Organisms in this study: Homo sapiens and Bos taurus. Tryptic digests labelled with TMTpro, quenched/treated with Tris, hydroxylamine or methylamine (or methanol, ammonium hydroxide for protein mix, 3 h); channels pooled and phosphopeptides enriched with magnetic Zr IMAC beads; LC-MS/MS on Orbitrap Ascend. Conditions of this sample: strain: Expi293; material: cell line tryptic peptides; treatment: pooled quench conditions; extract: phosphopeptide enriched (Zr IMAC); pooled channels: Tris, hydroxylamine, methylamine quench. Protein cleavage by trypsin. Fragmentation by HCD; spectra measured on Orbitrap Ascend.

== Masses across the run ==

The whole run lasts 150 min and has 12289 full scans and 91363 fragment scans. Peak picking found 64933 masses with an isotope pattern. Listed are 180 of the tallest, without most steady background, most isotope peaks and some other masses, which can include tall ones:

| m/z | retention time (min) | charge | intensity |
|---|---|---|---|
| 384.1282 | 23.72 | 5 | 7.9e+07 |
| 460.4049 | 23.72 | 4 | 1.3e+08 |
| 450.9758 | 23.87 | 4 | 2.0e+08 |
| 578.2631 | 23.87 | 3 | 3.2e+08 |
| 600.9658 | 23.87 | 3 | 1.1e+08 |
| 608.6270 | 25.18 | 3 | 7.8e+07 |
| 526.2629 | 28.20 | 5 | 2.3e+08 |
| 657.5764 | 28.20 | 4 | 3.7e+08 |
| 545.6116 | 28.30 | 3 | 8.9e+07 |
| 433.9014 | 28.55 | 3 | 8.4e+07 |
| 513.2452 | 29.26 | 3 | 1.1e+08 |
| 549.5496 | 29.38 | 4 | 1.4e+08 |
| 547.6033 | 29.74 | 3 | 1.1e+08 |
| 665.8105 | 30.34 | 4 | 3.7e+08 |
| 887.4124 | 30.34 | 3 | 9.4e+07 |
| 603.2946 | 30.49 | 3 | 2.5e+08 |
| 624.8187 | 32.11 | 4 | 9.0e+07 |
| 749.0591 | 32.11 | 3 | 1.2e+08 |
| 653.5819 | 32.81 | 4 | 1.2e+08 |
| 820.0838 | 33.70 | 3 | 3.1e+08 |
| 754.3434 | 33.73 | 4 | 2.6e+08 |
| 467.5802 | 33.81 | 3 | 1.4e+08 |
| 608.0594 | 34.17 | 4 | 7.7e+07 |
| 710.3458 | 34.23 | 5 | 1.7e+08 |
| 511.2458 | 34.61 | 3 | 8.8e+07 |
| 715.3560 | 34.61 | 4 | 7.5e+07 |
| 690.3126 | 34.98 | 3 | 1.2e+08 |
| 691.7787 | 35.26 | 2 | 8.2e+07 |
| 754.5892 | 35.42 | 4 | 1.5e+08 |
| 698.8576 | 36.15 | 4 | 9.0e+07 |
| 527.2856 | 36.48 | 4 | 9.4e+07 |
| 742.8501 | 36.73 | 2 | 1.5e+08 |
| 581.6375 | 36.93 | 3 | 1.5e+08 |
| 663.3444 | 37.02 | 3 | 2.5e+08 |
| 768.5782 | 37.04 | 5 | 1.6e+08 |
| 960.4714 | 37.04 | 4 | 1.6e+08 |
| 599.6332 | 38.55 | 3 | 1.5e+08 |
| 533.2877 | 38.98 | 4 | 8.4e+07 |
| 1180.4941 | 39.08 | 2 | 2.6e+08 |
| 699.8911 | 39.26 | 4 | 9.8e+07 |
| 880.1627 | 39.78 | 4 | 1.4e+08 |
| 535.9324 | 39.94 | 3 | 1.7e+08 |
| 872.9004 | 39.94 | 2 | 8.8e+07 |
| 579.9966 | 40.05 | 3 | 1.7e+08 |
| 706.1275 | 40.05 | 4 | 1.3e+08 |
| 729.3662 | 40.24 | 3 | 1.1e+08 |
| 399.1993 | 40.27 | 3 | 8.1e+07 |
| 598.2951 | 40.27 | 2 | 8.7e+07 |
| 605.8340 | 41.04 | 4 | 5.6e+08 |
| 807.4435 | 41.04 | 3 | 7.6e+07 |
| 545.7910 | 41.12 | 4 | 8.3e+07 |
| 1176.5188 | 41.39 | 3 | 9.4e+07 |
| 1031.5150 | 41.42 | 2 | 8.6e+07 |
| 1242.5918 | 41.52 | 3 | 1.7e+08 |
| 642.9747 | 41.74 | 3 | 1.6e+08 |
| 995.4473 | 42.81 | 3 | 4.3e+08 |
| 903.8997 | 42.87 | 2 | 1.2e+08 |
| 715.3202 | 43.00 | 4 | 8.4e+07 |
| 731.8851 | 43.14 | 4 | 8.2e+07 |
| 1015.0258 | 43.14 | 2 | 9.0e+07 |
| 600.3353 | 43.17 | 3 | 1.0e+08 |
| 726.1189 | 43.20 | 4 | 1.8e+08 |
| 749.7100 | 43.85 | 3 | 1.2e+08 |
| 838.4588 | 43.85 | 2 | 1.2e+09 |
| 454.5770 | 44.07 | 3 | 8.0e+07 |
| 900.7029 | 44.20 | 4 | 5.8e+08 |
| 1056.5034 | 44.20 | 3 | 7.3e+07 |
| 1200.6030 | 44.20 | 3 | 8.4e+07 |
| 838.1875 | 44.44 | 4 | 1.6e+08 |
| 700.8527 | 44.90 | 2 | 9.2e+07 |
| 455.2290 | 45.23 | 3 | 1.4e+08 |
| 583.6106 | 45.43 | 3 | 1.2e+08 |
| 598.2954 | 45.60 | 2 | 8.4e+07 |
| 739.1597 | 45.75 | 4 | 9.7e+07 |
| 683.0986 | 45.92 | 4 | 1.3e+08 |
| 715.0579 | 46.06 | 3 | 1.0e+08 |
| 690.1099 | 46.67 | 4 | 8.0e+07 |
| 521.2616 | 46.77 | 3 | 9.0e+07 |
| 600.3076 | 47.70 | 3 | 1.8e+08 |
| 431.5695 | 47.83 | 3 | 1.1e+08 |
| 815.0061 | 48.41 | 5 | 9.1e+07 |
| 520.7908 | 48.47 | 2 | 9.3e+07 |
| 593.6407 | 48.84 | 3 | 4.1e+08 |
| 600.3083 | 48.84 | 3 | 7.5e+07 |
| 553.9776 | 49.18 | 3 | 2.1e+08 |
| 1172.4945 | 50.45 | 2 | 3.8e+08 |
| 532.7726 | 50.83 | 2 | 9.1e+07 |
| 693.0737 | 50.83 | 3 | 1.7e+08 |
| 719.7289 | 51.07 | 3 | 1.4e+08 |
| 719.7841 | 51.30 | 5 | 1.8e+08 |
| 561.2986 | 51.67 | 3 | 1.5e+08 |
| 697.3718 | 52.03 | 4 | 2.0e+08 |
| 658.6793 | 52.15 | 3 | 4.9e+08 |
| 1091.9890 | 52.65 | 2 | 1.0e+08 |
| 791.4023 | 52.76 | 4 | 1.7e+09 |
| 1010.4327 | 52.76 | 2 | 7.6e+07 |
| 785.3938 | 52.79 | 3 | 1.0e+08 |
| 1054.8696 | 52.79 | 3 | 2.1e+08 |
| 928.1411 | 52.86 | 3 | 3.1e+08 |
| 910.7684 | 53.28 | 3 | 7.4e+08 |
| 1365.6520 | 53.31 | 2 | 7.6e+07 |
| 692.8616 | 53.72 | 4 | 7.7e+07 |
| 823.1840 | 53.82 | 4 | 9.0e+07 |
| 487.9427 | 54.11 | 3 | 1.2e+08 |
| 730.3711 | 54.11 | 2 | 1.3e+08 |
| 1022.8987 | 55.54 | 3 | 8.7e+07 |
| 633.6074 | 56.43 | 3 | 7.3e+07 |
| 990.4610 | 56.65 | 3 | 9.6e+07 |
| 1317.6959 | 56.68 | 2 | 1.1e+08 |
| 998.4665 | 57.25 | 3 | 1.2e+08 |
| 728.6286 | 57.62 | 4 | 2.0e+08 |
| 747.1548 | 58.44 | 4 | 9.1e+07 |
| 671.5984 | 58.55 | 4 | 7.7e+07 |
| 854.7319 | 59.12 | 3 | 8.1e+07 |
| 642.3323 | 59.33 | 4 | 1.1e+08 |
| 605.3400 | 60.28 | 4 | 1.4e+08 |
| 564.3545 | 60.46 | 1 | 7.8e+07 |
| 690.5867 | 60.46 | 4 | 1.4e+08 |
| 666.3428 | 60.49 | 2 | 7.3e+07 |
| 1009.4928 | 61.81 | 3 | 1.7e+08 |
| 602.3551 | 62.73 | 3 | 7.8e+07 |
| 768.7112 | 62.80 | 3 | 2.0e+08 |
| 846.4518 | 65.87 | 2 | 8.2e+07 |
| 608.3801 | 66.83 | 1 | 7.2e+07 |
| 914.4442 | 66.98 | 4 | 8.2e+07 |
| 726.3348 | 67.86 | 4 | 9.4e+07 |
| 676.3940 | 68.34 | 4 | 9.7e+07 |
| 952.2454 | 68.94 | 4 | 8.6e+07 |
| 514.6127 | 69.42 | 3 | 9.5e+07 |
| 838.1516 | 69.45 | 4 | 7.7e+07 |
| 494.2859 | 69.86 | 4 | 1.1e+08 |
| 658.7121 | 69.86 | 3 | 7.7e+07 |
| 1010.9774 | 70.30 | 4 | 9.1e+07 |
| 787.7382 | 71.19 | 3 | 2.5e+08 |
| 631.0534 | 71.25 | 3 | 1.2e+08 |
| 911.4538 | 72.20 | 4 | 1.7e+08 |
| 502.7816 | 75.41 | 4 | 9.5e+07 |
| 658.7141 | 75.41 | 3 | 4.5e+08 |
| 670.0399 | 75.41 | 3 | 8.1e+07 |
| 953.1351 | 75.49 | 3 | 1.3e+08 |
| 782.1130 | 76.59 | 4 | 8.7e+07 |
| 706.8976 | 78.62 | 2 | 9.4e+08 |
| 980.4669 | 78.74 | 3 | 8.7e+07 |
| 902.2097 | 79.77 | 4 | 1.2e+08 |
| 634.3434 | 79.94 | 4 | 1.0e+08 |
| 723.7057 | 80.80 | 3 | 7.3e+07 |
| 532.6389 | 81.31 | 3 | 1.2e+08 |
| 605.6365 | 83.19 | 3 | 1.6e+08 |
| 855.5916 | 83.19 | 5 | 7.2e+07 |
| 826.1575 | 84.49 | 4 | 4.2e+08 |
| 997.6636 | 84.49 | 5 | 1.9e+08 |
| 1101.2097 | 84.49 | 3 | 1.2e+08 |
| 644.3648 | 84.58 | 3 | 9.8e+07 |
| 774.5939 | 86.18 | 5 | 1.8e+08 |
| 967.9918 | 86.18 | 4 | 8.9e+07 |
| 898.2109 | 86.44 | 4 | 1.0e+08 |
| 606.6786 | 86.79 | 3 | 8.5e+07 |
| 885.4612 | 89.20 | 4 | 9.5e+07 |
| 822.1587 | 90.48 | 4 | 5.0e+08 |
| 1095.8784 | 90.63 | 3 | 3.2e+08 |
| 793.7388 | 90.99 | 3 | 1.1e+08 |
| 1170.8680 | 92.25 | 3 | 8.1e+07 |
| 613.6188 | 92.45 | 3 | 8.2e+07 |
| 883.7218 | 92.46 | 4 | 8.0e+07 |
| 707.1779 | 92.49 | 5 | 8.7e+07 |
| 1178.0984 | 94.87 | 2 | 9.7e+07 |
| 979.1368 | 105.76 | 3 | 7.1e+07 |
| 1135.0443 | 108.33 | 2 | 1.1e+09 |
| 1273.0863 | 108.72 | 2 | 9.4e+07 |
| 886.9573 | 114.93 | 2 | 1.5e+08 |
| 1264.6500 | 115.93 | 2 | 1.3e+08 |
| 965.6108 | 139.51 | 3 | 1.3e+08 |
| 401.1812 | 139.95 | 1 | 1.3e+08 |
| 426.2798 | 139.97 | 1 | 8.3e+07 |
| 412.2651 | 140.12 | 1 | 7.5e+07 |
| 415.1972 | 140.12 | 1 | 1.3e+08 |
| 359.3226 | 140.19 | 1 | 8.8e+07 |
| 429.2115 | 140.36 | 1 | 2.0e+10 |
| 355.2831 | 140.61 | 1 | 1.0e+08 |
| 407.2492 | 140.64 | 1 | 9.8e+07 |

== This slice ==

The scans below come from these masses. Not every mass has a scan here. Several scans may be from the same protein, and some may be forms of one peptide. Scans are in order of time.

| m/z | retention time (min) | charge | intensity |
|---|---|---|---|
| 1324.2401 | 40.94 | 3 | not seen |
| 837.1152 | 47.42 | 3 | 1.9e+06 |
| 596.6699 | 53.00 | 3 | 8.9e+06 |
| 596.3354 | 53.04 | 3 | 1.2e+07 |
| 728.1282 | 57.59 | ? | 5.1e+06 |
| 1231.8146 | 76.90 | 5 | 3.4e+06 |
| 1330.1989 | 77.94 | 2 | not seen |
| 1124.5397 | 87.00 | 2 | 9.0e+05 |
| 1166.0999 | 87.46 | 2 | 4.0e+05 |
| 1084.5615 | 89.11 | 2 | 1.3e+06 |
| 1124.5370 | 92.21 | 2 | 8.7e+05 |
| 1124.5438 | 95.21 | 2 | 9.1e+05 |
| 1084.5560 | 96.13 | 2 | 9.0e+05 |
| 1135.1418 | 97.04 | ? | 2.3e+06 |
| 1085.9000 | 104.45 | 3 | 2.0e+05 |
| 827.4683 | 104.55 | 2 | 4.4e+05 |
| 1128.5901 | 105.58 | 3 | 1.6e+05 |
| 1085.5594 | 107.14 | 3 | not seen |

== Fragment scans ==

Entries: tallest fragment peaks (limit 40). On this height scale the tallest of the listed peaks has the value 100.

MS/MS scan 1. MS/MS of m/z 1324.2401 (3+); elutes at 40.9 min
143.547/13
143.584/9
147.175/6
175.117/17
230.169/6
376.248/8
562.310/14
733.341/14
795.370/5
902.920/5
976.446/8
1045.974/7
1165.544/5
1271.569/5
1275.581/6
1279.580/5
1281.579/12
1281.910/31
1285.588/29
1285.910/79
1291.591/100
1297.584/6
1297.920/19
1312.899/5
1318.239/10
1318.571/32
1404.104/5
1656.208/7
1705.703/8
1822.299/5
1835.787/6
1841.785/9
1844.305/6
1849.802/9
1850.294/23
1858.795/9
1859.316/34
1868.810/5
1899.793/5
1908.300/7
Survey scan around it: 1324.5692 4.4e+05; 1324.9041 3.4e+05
Ion assignments:
175.117,y_1
733.341,y_7
795.370,y_14 2+
902.920,y_16 2+
976.446,y_17 2+
376.248,b_1
562.310,b_3
1656.208,y_32-H3PO4 2+
1849.802,b_34-H3PO4 2+
1318.239,parent-H2O 3+
1318.571,parent-H2O 3+ isotope
1850.294,b_34-H3PO4 2+ isotope
Proposed peptide: [+304.2071]-AADS[+79.9663]QNSGEGN[+0.9840]TGAAESSFSQEVSREQQPSSASER
How sure: unlikely, 30%
Also possible: [+304.2071]-AADS[+79.9663]QNSGEGNTGAAESSFSQEVSREQQPSSASER as its M+1 isotope (unlikely, 5%); [+304.2071]-AADS[+79.9663]QN[+0.9840]SGEGNTGAAESSFSQEVSREQQPSSASER (unlikely, 5%); [+304.2071]-AADSQNS[+79.9663]GEGNTGAAESSFSQEVSREQQPSSASER as its M+1 isotope (unlikely, 5%); other (possible, 55%)

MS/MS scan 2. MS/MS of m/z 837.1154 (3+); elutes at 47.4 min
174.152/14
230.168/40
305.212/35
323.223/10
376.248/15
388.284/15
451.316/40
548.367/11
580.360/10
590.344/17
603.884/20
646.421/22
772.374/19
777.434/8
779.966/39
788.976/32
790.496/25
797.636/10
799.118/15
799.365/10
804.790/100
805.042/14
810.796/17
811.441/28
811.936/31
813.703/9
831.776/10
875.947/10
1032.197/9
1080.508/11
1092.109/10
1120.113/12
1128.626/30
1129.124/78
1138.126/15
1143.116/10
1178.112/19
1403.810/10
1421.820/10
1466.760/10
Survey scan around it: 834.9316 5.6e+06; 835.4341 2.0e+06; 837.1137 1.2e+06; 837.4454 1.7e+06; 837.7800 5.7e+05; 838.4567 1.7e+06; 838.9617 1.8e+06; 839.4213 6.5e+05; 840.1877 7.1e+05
Ion assignments:
451.316,y_1
580.360,y_2
790.496,y_4
376.248,b_1
590.344,b_3
811.441,b_10-H3PO4 2+
305.212,tag ion
811.936,b_10-H3PO4 2+ isotope
Proposed peptide: [+304.2071]-AVDSNNQSK[+304.2071]S[+79.9663]PLEK[+304.2071]
How sure: possible, 60%
Also possible: [+304.2071]-AVDS[+79.9663]NNQSK[+304.2071]SPLEK[+304.2071] (unlikely, 15%); other (unlikely, 25%)
Positional isomers that this scan does not fully resolve.

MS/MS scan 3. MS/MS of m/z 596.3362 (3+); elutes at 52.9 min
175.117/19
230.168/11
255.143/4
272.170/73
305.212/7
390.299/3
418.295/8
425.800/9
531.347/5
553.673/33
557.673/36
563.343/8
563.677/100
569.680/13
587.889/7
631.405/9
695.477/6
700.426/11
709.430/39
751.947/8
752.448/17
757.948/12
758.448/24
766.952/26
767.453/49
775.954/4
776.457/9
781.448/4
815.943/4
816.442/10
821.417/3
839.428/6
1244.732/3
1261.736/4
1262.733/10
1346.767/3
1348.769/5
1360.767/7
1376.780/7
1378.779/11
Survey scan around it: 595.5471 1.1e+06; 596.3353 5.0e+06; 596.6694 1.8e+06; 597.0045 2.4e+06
Ion assignments:
175.117,y_1
272.170,y_2
418.295,b_1
425.800,b_2 2+
531.347,b_4 2+
587.889,b_5 2+
631.405,b_6 2+
255.143,y_2-NH3
839.428,y_8-H3PO4
709.430,b_8-H3PO4 2+
390.299,a_1
563.677,parent-H3PO4 3+
305.212,tag ion
Proposed peptide: [+304.2071]-IK[+304.2071]PNLSSS[+79.9663]PR
How sure: confident, 98%

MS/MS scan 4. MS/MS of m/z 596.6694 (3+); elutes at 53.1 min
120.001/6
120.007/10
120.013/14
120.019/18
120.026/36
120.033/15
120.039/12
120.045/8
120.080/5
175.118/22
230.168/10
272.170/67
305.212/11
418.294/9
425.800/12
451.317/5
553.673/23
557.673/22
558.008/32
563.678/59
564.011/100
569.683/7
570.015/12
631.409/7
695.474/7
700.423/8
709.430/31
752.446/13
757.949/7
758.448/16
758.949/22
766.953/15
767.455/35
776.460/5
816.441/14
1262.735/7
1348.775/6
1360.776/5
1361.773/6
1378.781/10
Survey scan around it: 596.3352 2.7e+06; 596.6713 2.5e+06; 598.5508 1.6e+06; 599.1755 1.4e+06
Ion assignments:
175.118,y_1
272.170,y_2
418.294,b_1
425.800,b_2 2+
631.409,b_6 2+
709.430,b_8-H3PO4 2+
757.949,b_9-H3PO4 2+
563.678,parent-H3PO4 3+
305.212,tag ion
564.011,parent-H3PO4 3+ isotope
758.448,b_9-H3PO4 2+ isotope
758.949,b_9-H3PO4 2+ 2nd isotope
Proposed peptide: [+304.2071]-IK[+304.2071]PNLSSS[+79.9663]PR as its M+1 isotope
How sure: possible, 60%
Also possible: other (possible, 40%)

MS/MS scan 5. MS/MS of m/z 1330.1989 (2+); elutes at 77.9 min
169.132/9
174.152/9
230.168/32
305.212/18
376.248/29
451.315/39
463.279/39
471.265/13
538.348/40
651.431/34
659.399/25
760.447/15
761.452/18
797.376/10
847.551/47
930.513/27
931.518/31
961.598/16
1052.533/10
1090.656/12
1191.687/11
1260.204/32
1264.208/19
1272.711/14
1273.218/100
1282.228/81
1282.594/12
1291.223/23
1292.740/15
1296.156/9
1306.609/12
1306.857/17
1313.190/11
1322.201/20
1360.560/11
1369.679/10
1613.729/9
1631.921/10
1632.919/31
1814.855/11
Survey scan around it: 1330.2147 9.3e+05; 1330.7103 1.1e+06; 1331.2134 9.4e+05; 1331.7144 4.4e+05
Ion assignments:
451.315,y_1
538.348,y_2
651.431,y_3
847.551,y_5
961.598,y_6
1631.921,y_13
376.248,b_1
463.279,b_2
659.399,b_4
760.447,b_5
930.513,b_7-H3PO4
305.212,tag ion
931.518,b_7-H3PO4 isotope
Proposed peptide: [+304.2071]-ASPVTTS[+79.9663]PTAATTQNPVLSK[+304.2071]
How sure: likely, 80%
Also possible: [+304.2071]-ASPVTT[+79.9663]SPTAATTQNPVLSK[+304.2071] (unlikely, 20%)
Positional isomers that this scan does not fully resolve.

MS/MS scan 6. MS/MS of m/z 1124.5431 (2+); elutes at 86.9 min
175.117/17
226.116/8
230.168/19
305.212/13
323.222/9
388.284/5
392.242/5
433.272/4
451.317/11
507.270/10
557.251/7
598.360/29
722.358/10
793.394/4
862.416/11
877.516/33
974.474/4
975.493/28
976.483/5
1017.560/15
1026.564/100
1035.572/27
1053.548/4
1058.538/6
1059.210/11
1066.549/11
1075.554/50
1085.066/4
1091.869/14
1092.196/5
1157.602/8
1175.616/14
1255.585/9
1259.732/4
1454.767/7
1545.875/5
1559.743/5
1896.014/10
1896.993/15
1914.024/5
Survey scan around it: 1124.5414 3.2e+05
Ion assignments:
175.117,y_1
598.360,y_5
975.493,y_8
392.242,b_1
507.270,b_2
722.358,b_4
793.394,b_5
877.516,y_8-H3PO4
1157.602,y_10-H3PO4
862.416,b_6-H2O
976.483,b_7-NH3
1175.616,b_9-H3PO4
1075.554,parent-H3PO4 2+
226.116,internal PQ
305.212,tag ion
Proposed peptide: [+304.2071]-SDSQASLT[+79.9663]VPLS[+79.9663]PQVVR
How sure: probable, 90%
Also possible: [+304.2071]-SDSQAS[+79.9663]LTVPLS[+79.9663]PQVVR (unlikely, 10%)
Positional isomers that this scan does not fully resolve.

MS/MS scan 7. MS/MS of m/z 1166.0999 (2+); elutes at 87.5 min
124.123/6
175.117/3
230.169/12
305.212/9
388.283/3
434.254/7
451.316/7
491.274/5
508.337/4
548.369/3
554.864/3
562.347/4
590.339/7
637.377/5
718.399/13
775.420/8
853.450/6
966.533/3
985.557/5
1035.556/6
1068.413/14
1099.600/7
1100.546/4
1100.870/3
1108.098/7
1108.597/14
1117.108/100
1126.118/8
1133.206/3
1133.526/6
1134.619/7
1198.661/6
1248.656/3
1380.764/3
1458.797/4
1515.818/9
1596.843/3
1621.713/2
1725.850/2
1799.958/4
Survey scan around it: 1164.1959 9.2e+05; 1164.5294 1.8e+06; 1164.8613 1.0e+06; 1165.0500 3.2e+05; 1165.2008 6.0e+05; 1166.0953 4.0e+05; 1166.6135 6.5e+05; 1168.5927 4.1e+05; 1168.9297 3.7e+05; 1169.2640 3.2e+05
Ion assignments:
451.316,y_1
508.337,y_2
637.377,y_3
853.450,y_5
966.533,y_6
1133.526,y_7
434.254,b_1
491.274,b_2
590.339,b_3
718.399,b_4
775.420,b_5
985.557,b_7
1099.600,b_8
1198.661,b_9
1035.556,y_7-H3PO4
1134.619,y_8-H3PO4
1248.656,y_9-H3PO4
1458.797,y_11-H3PO4
1515.818,y_12-H3PO4
1799.958,y_15-H3PO4
1380.764,b_11-H3PO4
1596.843,b_13-H3PO4
562.347,a_3
1117.108,parent-H3PO4 2+
305.212,tag ion
Proposed peptide: [+304.2071]-EGVQGPLNVS[+79.9663]LSEEGK[+304.2071]
How sure: confident, 99%

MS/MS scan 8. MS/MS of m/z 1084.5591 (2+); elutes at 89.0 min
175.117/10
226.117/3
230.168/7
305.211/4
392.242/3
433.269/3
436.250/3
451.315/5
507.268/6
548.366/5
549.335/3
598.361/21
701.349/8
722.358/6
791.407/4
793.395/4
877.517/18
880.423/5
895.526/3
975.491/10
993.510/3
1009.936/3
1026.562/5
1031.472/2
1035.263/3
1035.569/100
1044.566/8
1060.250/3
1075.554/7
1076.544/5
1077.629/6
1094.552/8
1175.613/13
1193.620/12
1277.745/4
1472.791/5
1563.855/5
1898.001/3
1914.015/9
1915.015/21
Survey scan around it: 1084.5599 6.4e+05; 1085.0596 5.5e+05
Compared with scan 6, the neutral mass is about 79.97 Da lighter. The peaks in common include scan 6's b_1, b_2, b_4, b_5, y_1, y_5 and y_8.
Ion assignments:
175.117,y_1
598.361,y_5
975.491,y_8
1175.613,y_10
392.242,b_1
507.268,b_2
722.358,b_4
793.395,b_5
880.423,b_6
993.510,b_7
1094.552,b_8
1193.620,b_9
877.517,y_8-H3PO4
1077.629,y_10-H3PO4
1277.745,y_12-H3PO4
1563.855,y_15-H3PO4
1076.544,b_8-H2O
1472.791,b_12-H3PO4
1035.569,parent-H3PO4 2+
1075.554,parent-H2O 2+
226.117,internal PQ
305.211,tag ion
Proposed peptide: [+304.2071]-SDSQASLTVPLS[+79.9663]PQVVR
How sure: confident, 99%

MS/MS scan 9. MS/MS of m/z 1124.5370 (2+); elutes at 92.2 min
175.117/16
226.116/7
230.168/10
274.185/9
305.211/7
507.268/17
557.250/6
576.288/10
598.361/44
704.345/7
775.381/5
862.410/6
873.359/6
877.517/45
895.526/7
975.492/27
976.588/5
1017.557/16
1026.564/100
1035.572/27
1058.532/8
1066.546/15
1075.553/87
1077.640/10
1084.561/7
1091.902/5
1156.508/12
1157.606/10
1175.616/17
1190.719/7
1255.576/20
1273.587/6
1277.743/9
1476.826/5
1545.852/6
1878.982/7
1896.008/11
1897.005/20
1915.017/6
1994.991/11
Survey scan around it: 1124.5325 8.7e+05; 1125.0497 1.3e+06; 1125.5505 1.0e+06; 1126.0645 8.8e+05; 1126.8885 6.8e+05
The same precursor as scan 6, but 5 min later. A modification may sit on another residue here, which would move the fragments between the two sites. The peaks in common include that scan's b_2, y_1, y_5 and y_8.
Ion assignments:
175.117,y_1
274.185,y_2
598.361,y_5
975.492,y_8
1175.616,y_10
507.268,b_2
873.359,b_5
1273.587,b_9
877.517,y_8-H3PO4
976.588,y_9-H3PO4
1077.640,y_10-H3PO4
1157.606,y_10-H2O
1190.719,y_11-H3PO4
1277.743,y_12-H3PO4
1476.826,y_14-H3PO4
576.288,b_3-H3PO4
704.345,b_4-H3PO4
775.381,b_5-H3PO4
862.410,b_6-H3PO4
1156.508,b_8-H2O
1255.576,b_9-H2O
1075.553,parent-H3PO4 2+
226.116,internal PQ
305.211,tag ion
Proposed peptide: [+304.2071]-SDS[+79.9663]QASLTVPLS[+79.9663]PQVVR
How sure: confident, 99%

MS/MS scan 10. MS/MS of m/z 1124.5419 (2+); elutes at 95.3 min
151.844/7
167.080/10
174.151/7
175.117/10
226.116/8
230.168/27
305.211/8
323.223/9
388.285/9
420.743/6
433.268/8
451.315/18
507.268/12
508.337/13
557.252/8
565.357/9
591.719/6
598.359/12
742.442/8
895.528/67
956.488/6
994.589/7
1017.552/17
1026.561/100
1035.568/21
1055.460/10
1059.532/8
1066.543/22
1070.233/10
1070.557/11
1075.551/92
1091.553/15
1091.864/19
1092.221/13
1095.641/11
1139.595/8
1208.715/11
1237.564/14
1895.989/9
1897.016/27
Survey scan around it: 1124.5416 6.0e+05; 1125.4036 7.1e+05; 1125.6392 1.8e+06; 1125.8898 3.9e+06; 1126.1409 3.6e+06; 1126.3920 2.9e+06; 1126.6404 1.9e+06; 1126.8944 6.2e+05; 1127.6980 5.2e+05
Same precursor as scan 6, but 8 min later. A modification may sit on another residue here, which would move the fragments between the two sites. Recurring here: scan 6's b_2, y_1 and y_5.
Ion assignments:
175.117,y_1
598.359,y_5
895.528,y_8
994.589,y_9
1095.641,y_10
1208.715,y_11
507.268,b_2
1055.460,b_7-H3PO4
1075.551,parent-H3PO4 2+
305.211,tag ion
Proposed peptide: [+304.2071]-SDS[+79.9663]QAS[+79.9663]LTVPLSPQVVR
How sure: probable, 85%
Also possible: other (unlikely, 15%)

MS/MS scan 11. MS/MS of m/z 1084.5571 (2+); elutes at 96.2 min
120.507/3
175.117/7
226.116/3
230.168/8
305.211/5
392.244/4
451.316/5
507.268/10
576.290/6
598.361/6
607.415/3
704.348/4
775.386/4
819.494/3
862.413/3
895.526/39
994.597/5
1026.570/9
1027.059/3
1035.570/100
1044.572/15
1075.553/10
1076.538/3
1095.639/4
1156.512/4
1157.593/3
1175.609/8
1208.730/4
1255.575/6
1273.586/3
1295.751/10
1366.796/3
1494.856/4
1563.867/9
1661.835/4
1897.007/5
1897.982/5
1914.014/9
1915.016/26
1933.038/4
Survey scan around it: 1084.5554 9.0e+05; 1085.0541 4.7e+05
Same precursor as scan 8, but 7 min later. A modification may sit on another residue here, which would move the fragments between the two sites. Shared peaks include that scan's b_1, b_2, y_1 and y_5.
Ion assignments:
175.117,y_1
598.361,y_5
895.526,y_8
994.597,y_9
1095.639,y_10
1208.730,y_11
1295.751,y_12
1366.796,y_13
1494.856,y_14
1661.835,y_15
392.244,b_1
507.268,b_2
1273.586,b_9
1563.867,y_15-H3PO4
576.290,b_3-H3PO4
704.348,b_4-H3PO4
775.386,b_5-H3PO4
862.413,b_6-H3PO4
1076.538,b_8-H3PO4
1156.512,b_8-H2O
1175.609,b_9-H3PO4
1255.575,b_9-H2O
1035.570,parent-H3PO4 2+
1075.553,parent-H2O 2+
226.116,internal PQ
305.211,tag ion
Proposed peptide: [+304.2071]-SDS[+79.9663]QASLTVPLSPQVVR
How sure: confident, 99%

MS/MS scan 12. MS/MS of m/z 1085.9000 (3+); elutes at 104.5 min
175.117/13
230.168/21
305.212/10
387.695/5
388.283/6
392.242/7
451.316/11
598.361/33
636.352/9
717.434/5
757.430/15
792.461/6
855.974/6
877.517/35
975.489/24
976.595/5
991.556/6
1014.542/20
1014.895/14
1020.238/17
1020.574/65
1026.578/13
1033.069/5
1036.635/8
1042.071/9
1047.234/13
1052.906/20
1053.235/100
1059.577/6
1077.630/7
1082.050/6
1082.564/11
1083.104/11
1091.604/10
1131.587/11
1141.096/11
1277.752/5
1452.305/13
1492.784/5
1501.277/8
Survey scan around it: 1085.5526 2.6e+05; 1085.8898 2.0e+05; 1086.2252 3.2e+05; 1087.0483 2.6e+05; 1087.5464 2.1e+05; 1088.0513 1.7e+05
Ion assignments:
175.117,y_1
598.361,y_5
975.489,y_8
392.242,b_1
757.430,b_9 2+
877.517,y_8-H3PO4
1077.630,y_10-H3PO4
1277.752,y_12-H3PO4
855.974,b_11-H3PO4 2+
1042.071,b_15-H3PO4 2+
1082.050,b_15-H2O 2+
1091.604,b_16-H3PO4 2+
1131.587,b_16-H2O 2+
1052.906,parent-H3PO4 3+
305.212,tag ion
1053.235,parent-H3PO4 3+ isotope
Proposed peptide: [+304.2071]-STSVLSK[+304.2071]SDS[+79.9663]QASLTVPLS[+79.9663]PQVVR as its M+1 isotope
How sure: likely, 65%
Also possible: [+304.2071]-STSVLS[+79.9663]K[+304.2071]SDSQASLTVPLS[+79.9663]PQVVR as its M+1 isotope (unlikely, 5%); [+304.2071]-STSVLSK[+304.2071]S[+79.9663]DSQASLTVPLS[+79.9663]PQVVR as its M+1 isotope (unlikely, 5%); other (unlikely, 25%)
Positional isomers that this scan does not fully resolve.

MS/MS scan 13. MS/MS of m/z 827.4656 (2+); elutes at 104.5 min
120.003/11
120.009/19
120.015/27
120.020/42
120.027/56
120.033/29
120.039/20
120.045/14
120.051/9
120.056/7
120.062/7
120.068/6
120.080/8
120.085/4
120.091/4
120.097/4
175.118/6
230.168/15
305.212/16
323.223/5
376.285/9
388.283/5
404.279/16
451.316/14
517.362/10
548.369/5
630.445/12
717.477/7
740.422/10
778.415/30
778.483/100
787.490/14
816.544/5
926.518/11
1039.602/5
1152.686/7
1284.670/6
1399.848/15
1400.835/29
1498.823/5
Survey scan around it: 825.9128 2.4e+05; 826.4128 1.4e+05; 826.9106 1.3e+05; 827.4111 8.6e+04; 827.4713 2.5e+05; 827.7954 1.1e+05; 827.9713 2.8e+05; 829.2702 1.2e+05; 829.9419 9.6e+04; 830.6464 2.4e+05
Ion assignments:
451.316,y_1
404.279,b_1
517.362,b_2
630.445,b_3
717.477,b_4
816.544,b_5
740.422,y_4-H3PO4
926.518,y_6-H3PO4
1039.602,y_7-H3PO4
1152.686,y_8-H3PO4
376.285,a_1
778.483,parent-H3PO4 2+
305.212,tag ion
Proposed peptide: [+304.2071]-VLISVGS[+79.9663]YK[+304.2071]
How sure: confident, 99%

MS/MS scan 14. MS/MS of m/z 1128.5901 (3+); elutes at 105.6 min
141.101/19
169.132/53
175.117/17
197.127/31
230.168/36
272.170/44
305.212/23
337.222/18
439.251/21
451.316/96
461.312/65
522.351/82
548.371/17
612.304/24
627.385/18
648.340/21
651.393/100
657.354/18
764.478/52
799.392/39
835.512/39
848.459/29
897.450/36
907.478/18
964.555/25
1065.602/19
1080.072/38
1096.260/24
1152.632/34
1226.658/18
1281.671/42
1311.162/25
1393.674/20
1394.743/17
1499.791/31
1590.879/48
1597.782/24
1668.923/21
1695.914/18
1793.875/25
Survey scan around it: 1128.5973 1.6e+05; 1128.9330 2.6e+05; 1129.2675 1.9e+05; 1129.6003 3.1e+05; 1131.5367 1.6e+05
Ion assignments:
451.316,y_1
522.351,y_2
651.393,y_3
764.478,y_4
835.512,y_5
964.555,y_6
1065.602,y_7
1152.632,y_8
1281.671,y_9
1590.879,y_12
461.312,b_1
1597.782,b_12
799.392,b_12 2+
897.450,b_14 2+
1311.162,y_22-NH3 2+
627.385,b_3-H2O
1499.791,b_12-H3PO4
1695.914,b_14-H3PO4
848.459,b_14-H3PO4 2+
169.132,internal PV-CO
197.127,internal PV
439.251,internal PVIE
305.212,tag ion
Proposed peptide: [+304.2071]-RPSTSQTVST[+79.9663]PAPVPVIESTEAIEAK[+304.2071]
How sure: possible, 50%
Also possible: [+304.2071]-RPSTSQTVS[+79.9663]TPAPVPVIESTEAIEAK[+304.2071] (unlikely, 25%); [+304.2071]-RPS[+79.9663]TSQTVSTPAPVPVIESTEAIEAK[+304.2071] (unlikely, 10%); [+304.2071]-RPSTSQT[+79.9663]VSTPAPVPVIESTEAIEAK[+304.2071] (unlikely, 5%)
Positional isomers that this scan does not fully resolve.

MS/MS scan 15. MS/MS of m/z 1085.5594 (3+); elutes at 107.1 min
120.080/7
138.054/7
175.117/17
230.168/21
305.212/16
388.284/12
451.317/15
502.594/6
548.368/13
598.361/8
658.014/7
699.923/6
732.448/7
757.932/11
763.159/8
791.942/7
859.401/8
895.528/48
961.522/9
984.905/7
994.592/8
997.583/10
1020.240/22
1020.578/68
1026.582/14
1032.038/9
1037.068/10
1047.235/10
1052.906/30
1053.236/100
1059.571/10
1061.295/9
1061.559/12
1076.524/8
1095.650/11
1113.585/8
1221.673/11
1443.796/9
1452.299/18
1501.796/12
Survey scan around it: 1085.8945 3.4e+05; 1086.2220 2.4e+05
Ion assignments:
175.117,y_1
598.361,y_5
895.528,y_8
994.592,y_9
1095.650,y_10
791.942,b_10-H3PO4 2+
1052.906,parent-H3PO4 3+
305.212,tag ion
1053.236,parent-H3PO4 3+ isotope
Proposed peptide: [+304.2071]-S[+79.9663]TSVLSK[+304.2071]SDSQAS[+79.9663]LTVPLSPQVVR
How sure: unlikely, 35%
Also possible: [+304.2071]-STS[+79.9663]VLSK[+304.2071]SDSQAS[+79.9663]LTVPLSPQVVR (unlikely, 15%); [+304.2071]-STSVLSK[+304.2071]SDS[+79.9663]QAS[+79.9663]LTVPLSPQVVR (unlikely, 10%); [+304.2071]-ST[+79.9663]SVLSK[+304.2071]SDSQAS[+79.9663]LTVPLSPQVVR (unlikely, 10%); other (unlikely, 30%)
Positional isomers that this scan does not fully resolve.

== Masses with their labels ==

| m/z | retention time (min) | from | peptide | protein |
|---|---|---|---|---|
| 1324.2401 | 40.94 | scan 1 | [+304.2071]-AADS[+79.9663]QNSGEGN[+0.9840]TGAAESSFSQEVSREQQPSSASER (only a guess) | TPR, if the peptide is right |
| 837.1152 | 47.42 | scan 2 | [+304.2071]-AVDSNNQSK[+304.2071]S[+79.9663]PLEK[+304.2071] (uncertain) | LCOR, if the peptide is right |
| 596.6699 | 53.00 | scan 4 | [+304.2071]-IK[+304.2071]PNLSSS[+79.9663]PR as its M+1 isotope (uncertain) | LCOR, if the peptide is right |
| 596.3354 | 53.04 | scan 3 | [+304.2071]-IK[+304.2071]PNLSSS[+79.9663]PR | LCOR |
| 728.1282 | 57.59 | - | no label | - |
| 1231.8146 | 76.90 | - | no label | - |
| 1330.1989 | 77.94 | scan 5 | [+304.2071]-ASPVTTS[+79.9663]PTAATTQNPVLSK[+304.2071] (site uncertain) | LCOR (or a close relative) |
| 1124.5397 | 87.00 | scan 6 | [+304.2071]-SDSQASLT[+79.9663]VPLS[+79.9663]PQVVR (site uncertain) | SMCR8 |
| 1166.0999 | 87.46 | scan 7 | [+304.2071]-EGVQGPLNVS[+79.9663]LSEEGK[+304.2071] | TPR |
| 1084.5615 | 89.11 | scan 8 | [+304.2071]-SDSQASLTVPLS[+79.9663]PQVVR | SMCR8 |
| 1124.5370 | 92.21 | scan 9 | [+304.2071]-SDS[+79.9663]QASLTVPLS[+79.9663]PQVVR | SMCR8 |
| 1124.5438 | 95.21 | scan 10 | [+304.2071]-SDS[+79.9663]QAS[+79.9663]LTVPLSPQVVR | SMCR8 |
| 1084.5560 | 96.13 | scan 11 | [+304.2071]-SDS[+79.9663]QASLTVPLSPQVVR | SMCR8 |
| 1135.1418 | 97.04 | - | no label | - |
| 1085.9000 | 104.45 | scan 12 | [+304.2071]-STSVLSK[+304.2071]SDS[+79.9663]QASLTVPLS[+79.9663]PQVVR as its M+1 isotope (uncertain) | SMCR8, if the peptide is right |
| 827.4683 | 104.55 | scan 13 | [+304.2071]-VLISVGS[+79.9663]YK[+304.2071] | SMCR8 |
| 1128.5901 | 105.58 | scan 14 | [+304.2071]-RPSTSQTVST[+79.9663]PAPVPVIESTEAIEAK[+304.2071] (site uncertain) | TPR |
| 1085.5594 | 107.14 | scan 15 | [+304.2071]-S[+79.9663]TSVLSK[+304.2071]SDSQAS[+79.9663]LTVPLSPQVVR (only a guess) | SMCR8, if the peptide is right |

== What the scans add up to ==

- Scans 3 and 5: 2 peptides of Isoform 3 of Ligand-dependent corepressor (LCOR, Q96JN0-3). These scans cover residues 36-55 and 598-607 of its 1557 residues. 1 of the peptides could also come from a close relative. Scans 2 and 4 may belong here too.
- Scans 6, 8, 9, 10, 11 and 13: 2 peptides of Guanine nucleotide exchange protein SMCR8 (SMCR8, Q8TEV9). These scans cover residues 411-419 and 487-503 of its 937 residues. Scans 12 and 15 may belong here too.
- Scans 7 and 14: 2 peptides of Nucleoprotein TPR (TPR, P12270). These scans cover residues 644-669 and 1176-1191 of its 2363 residues. Scan 1 may belong here too.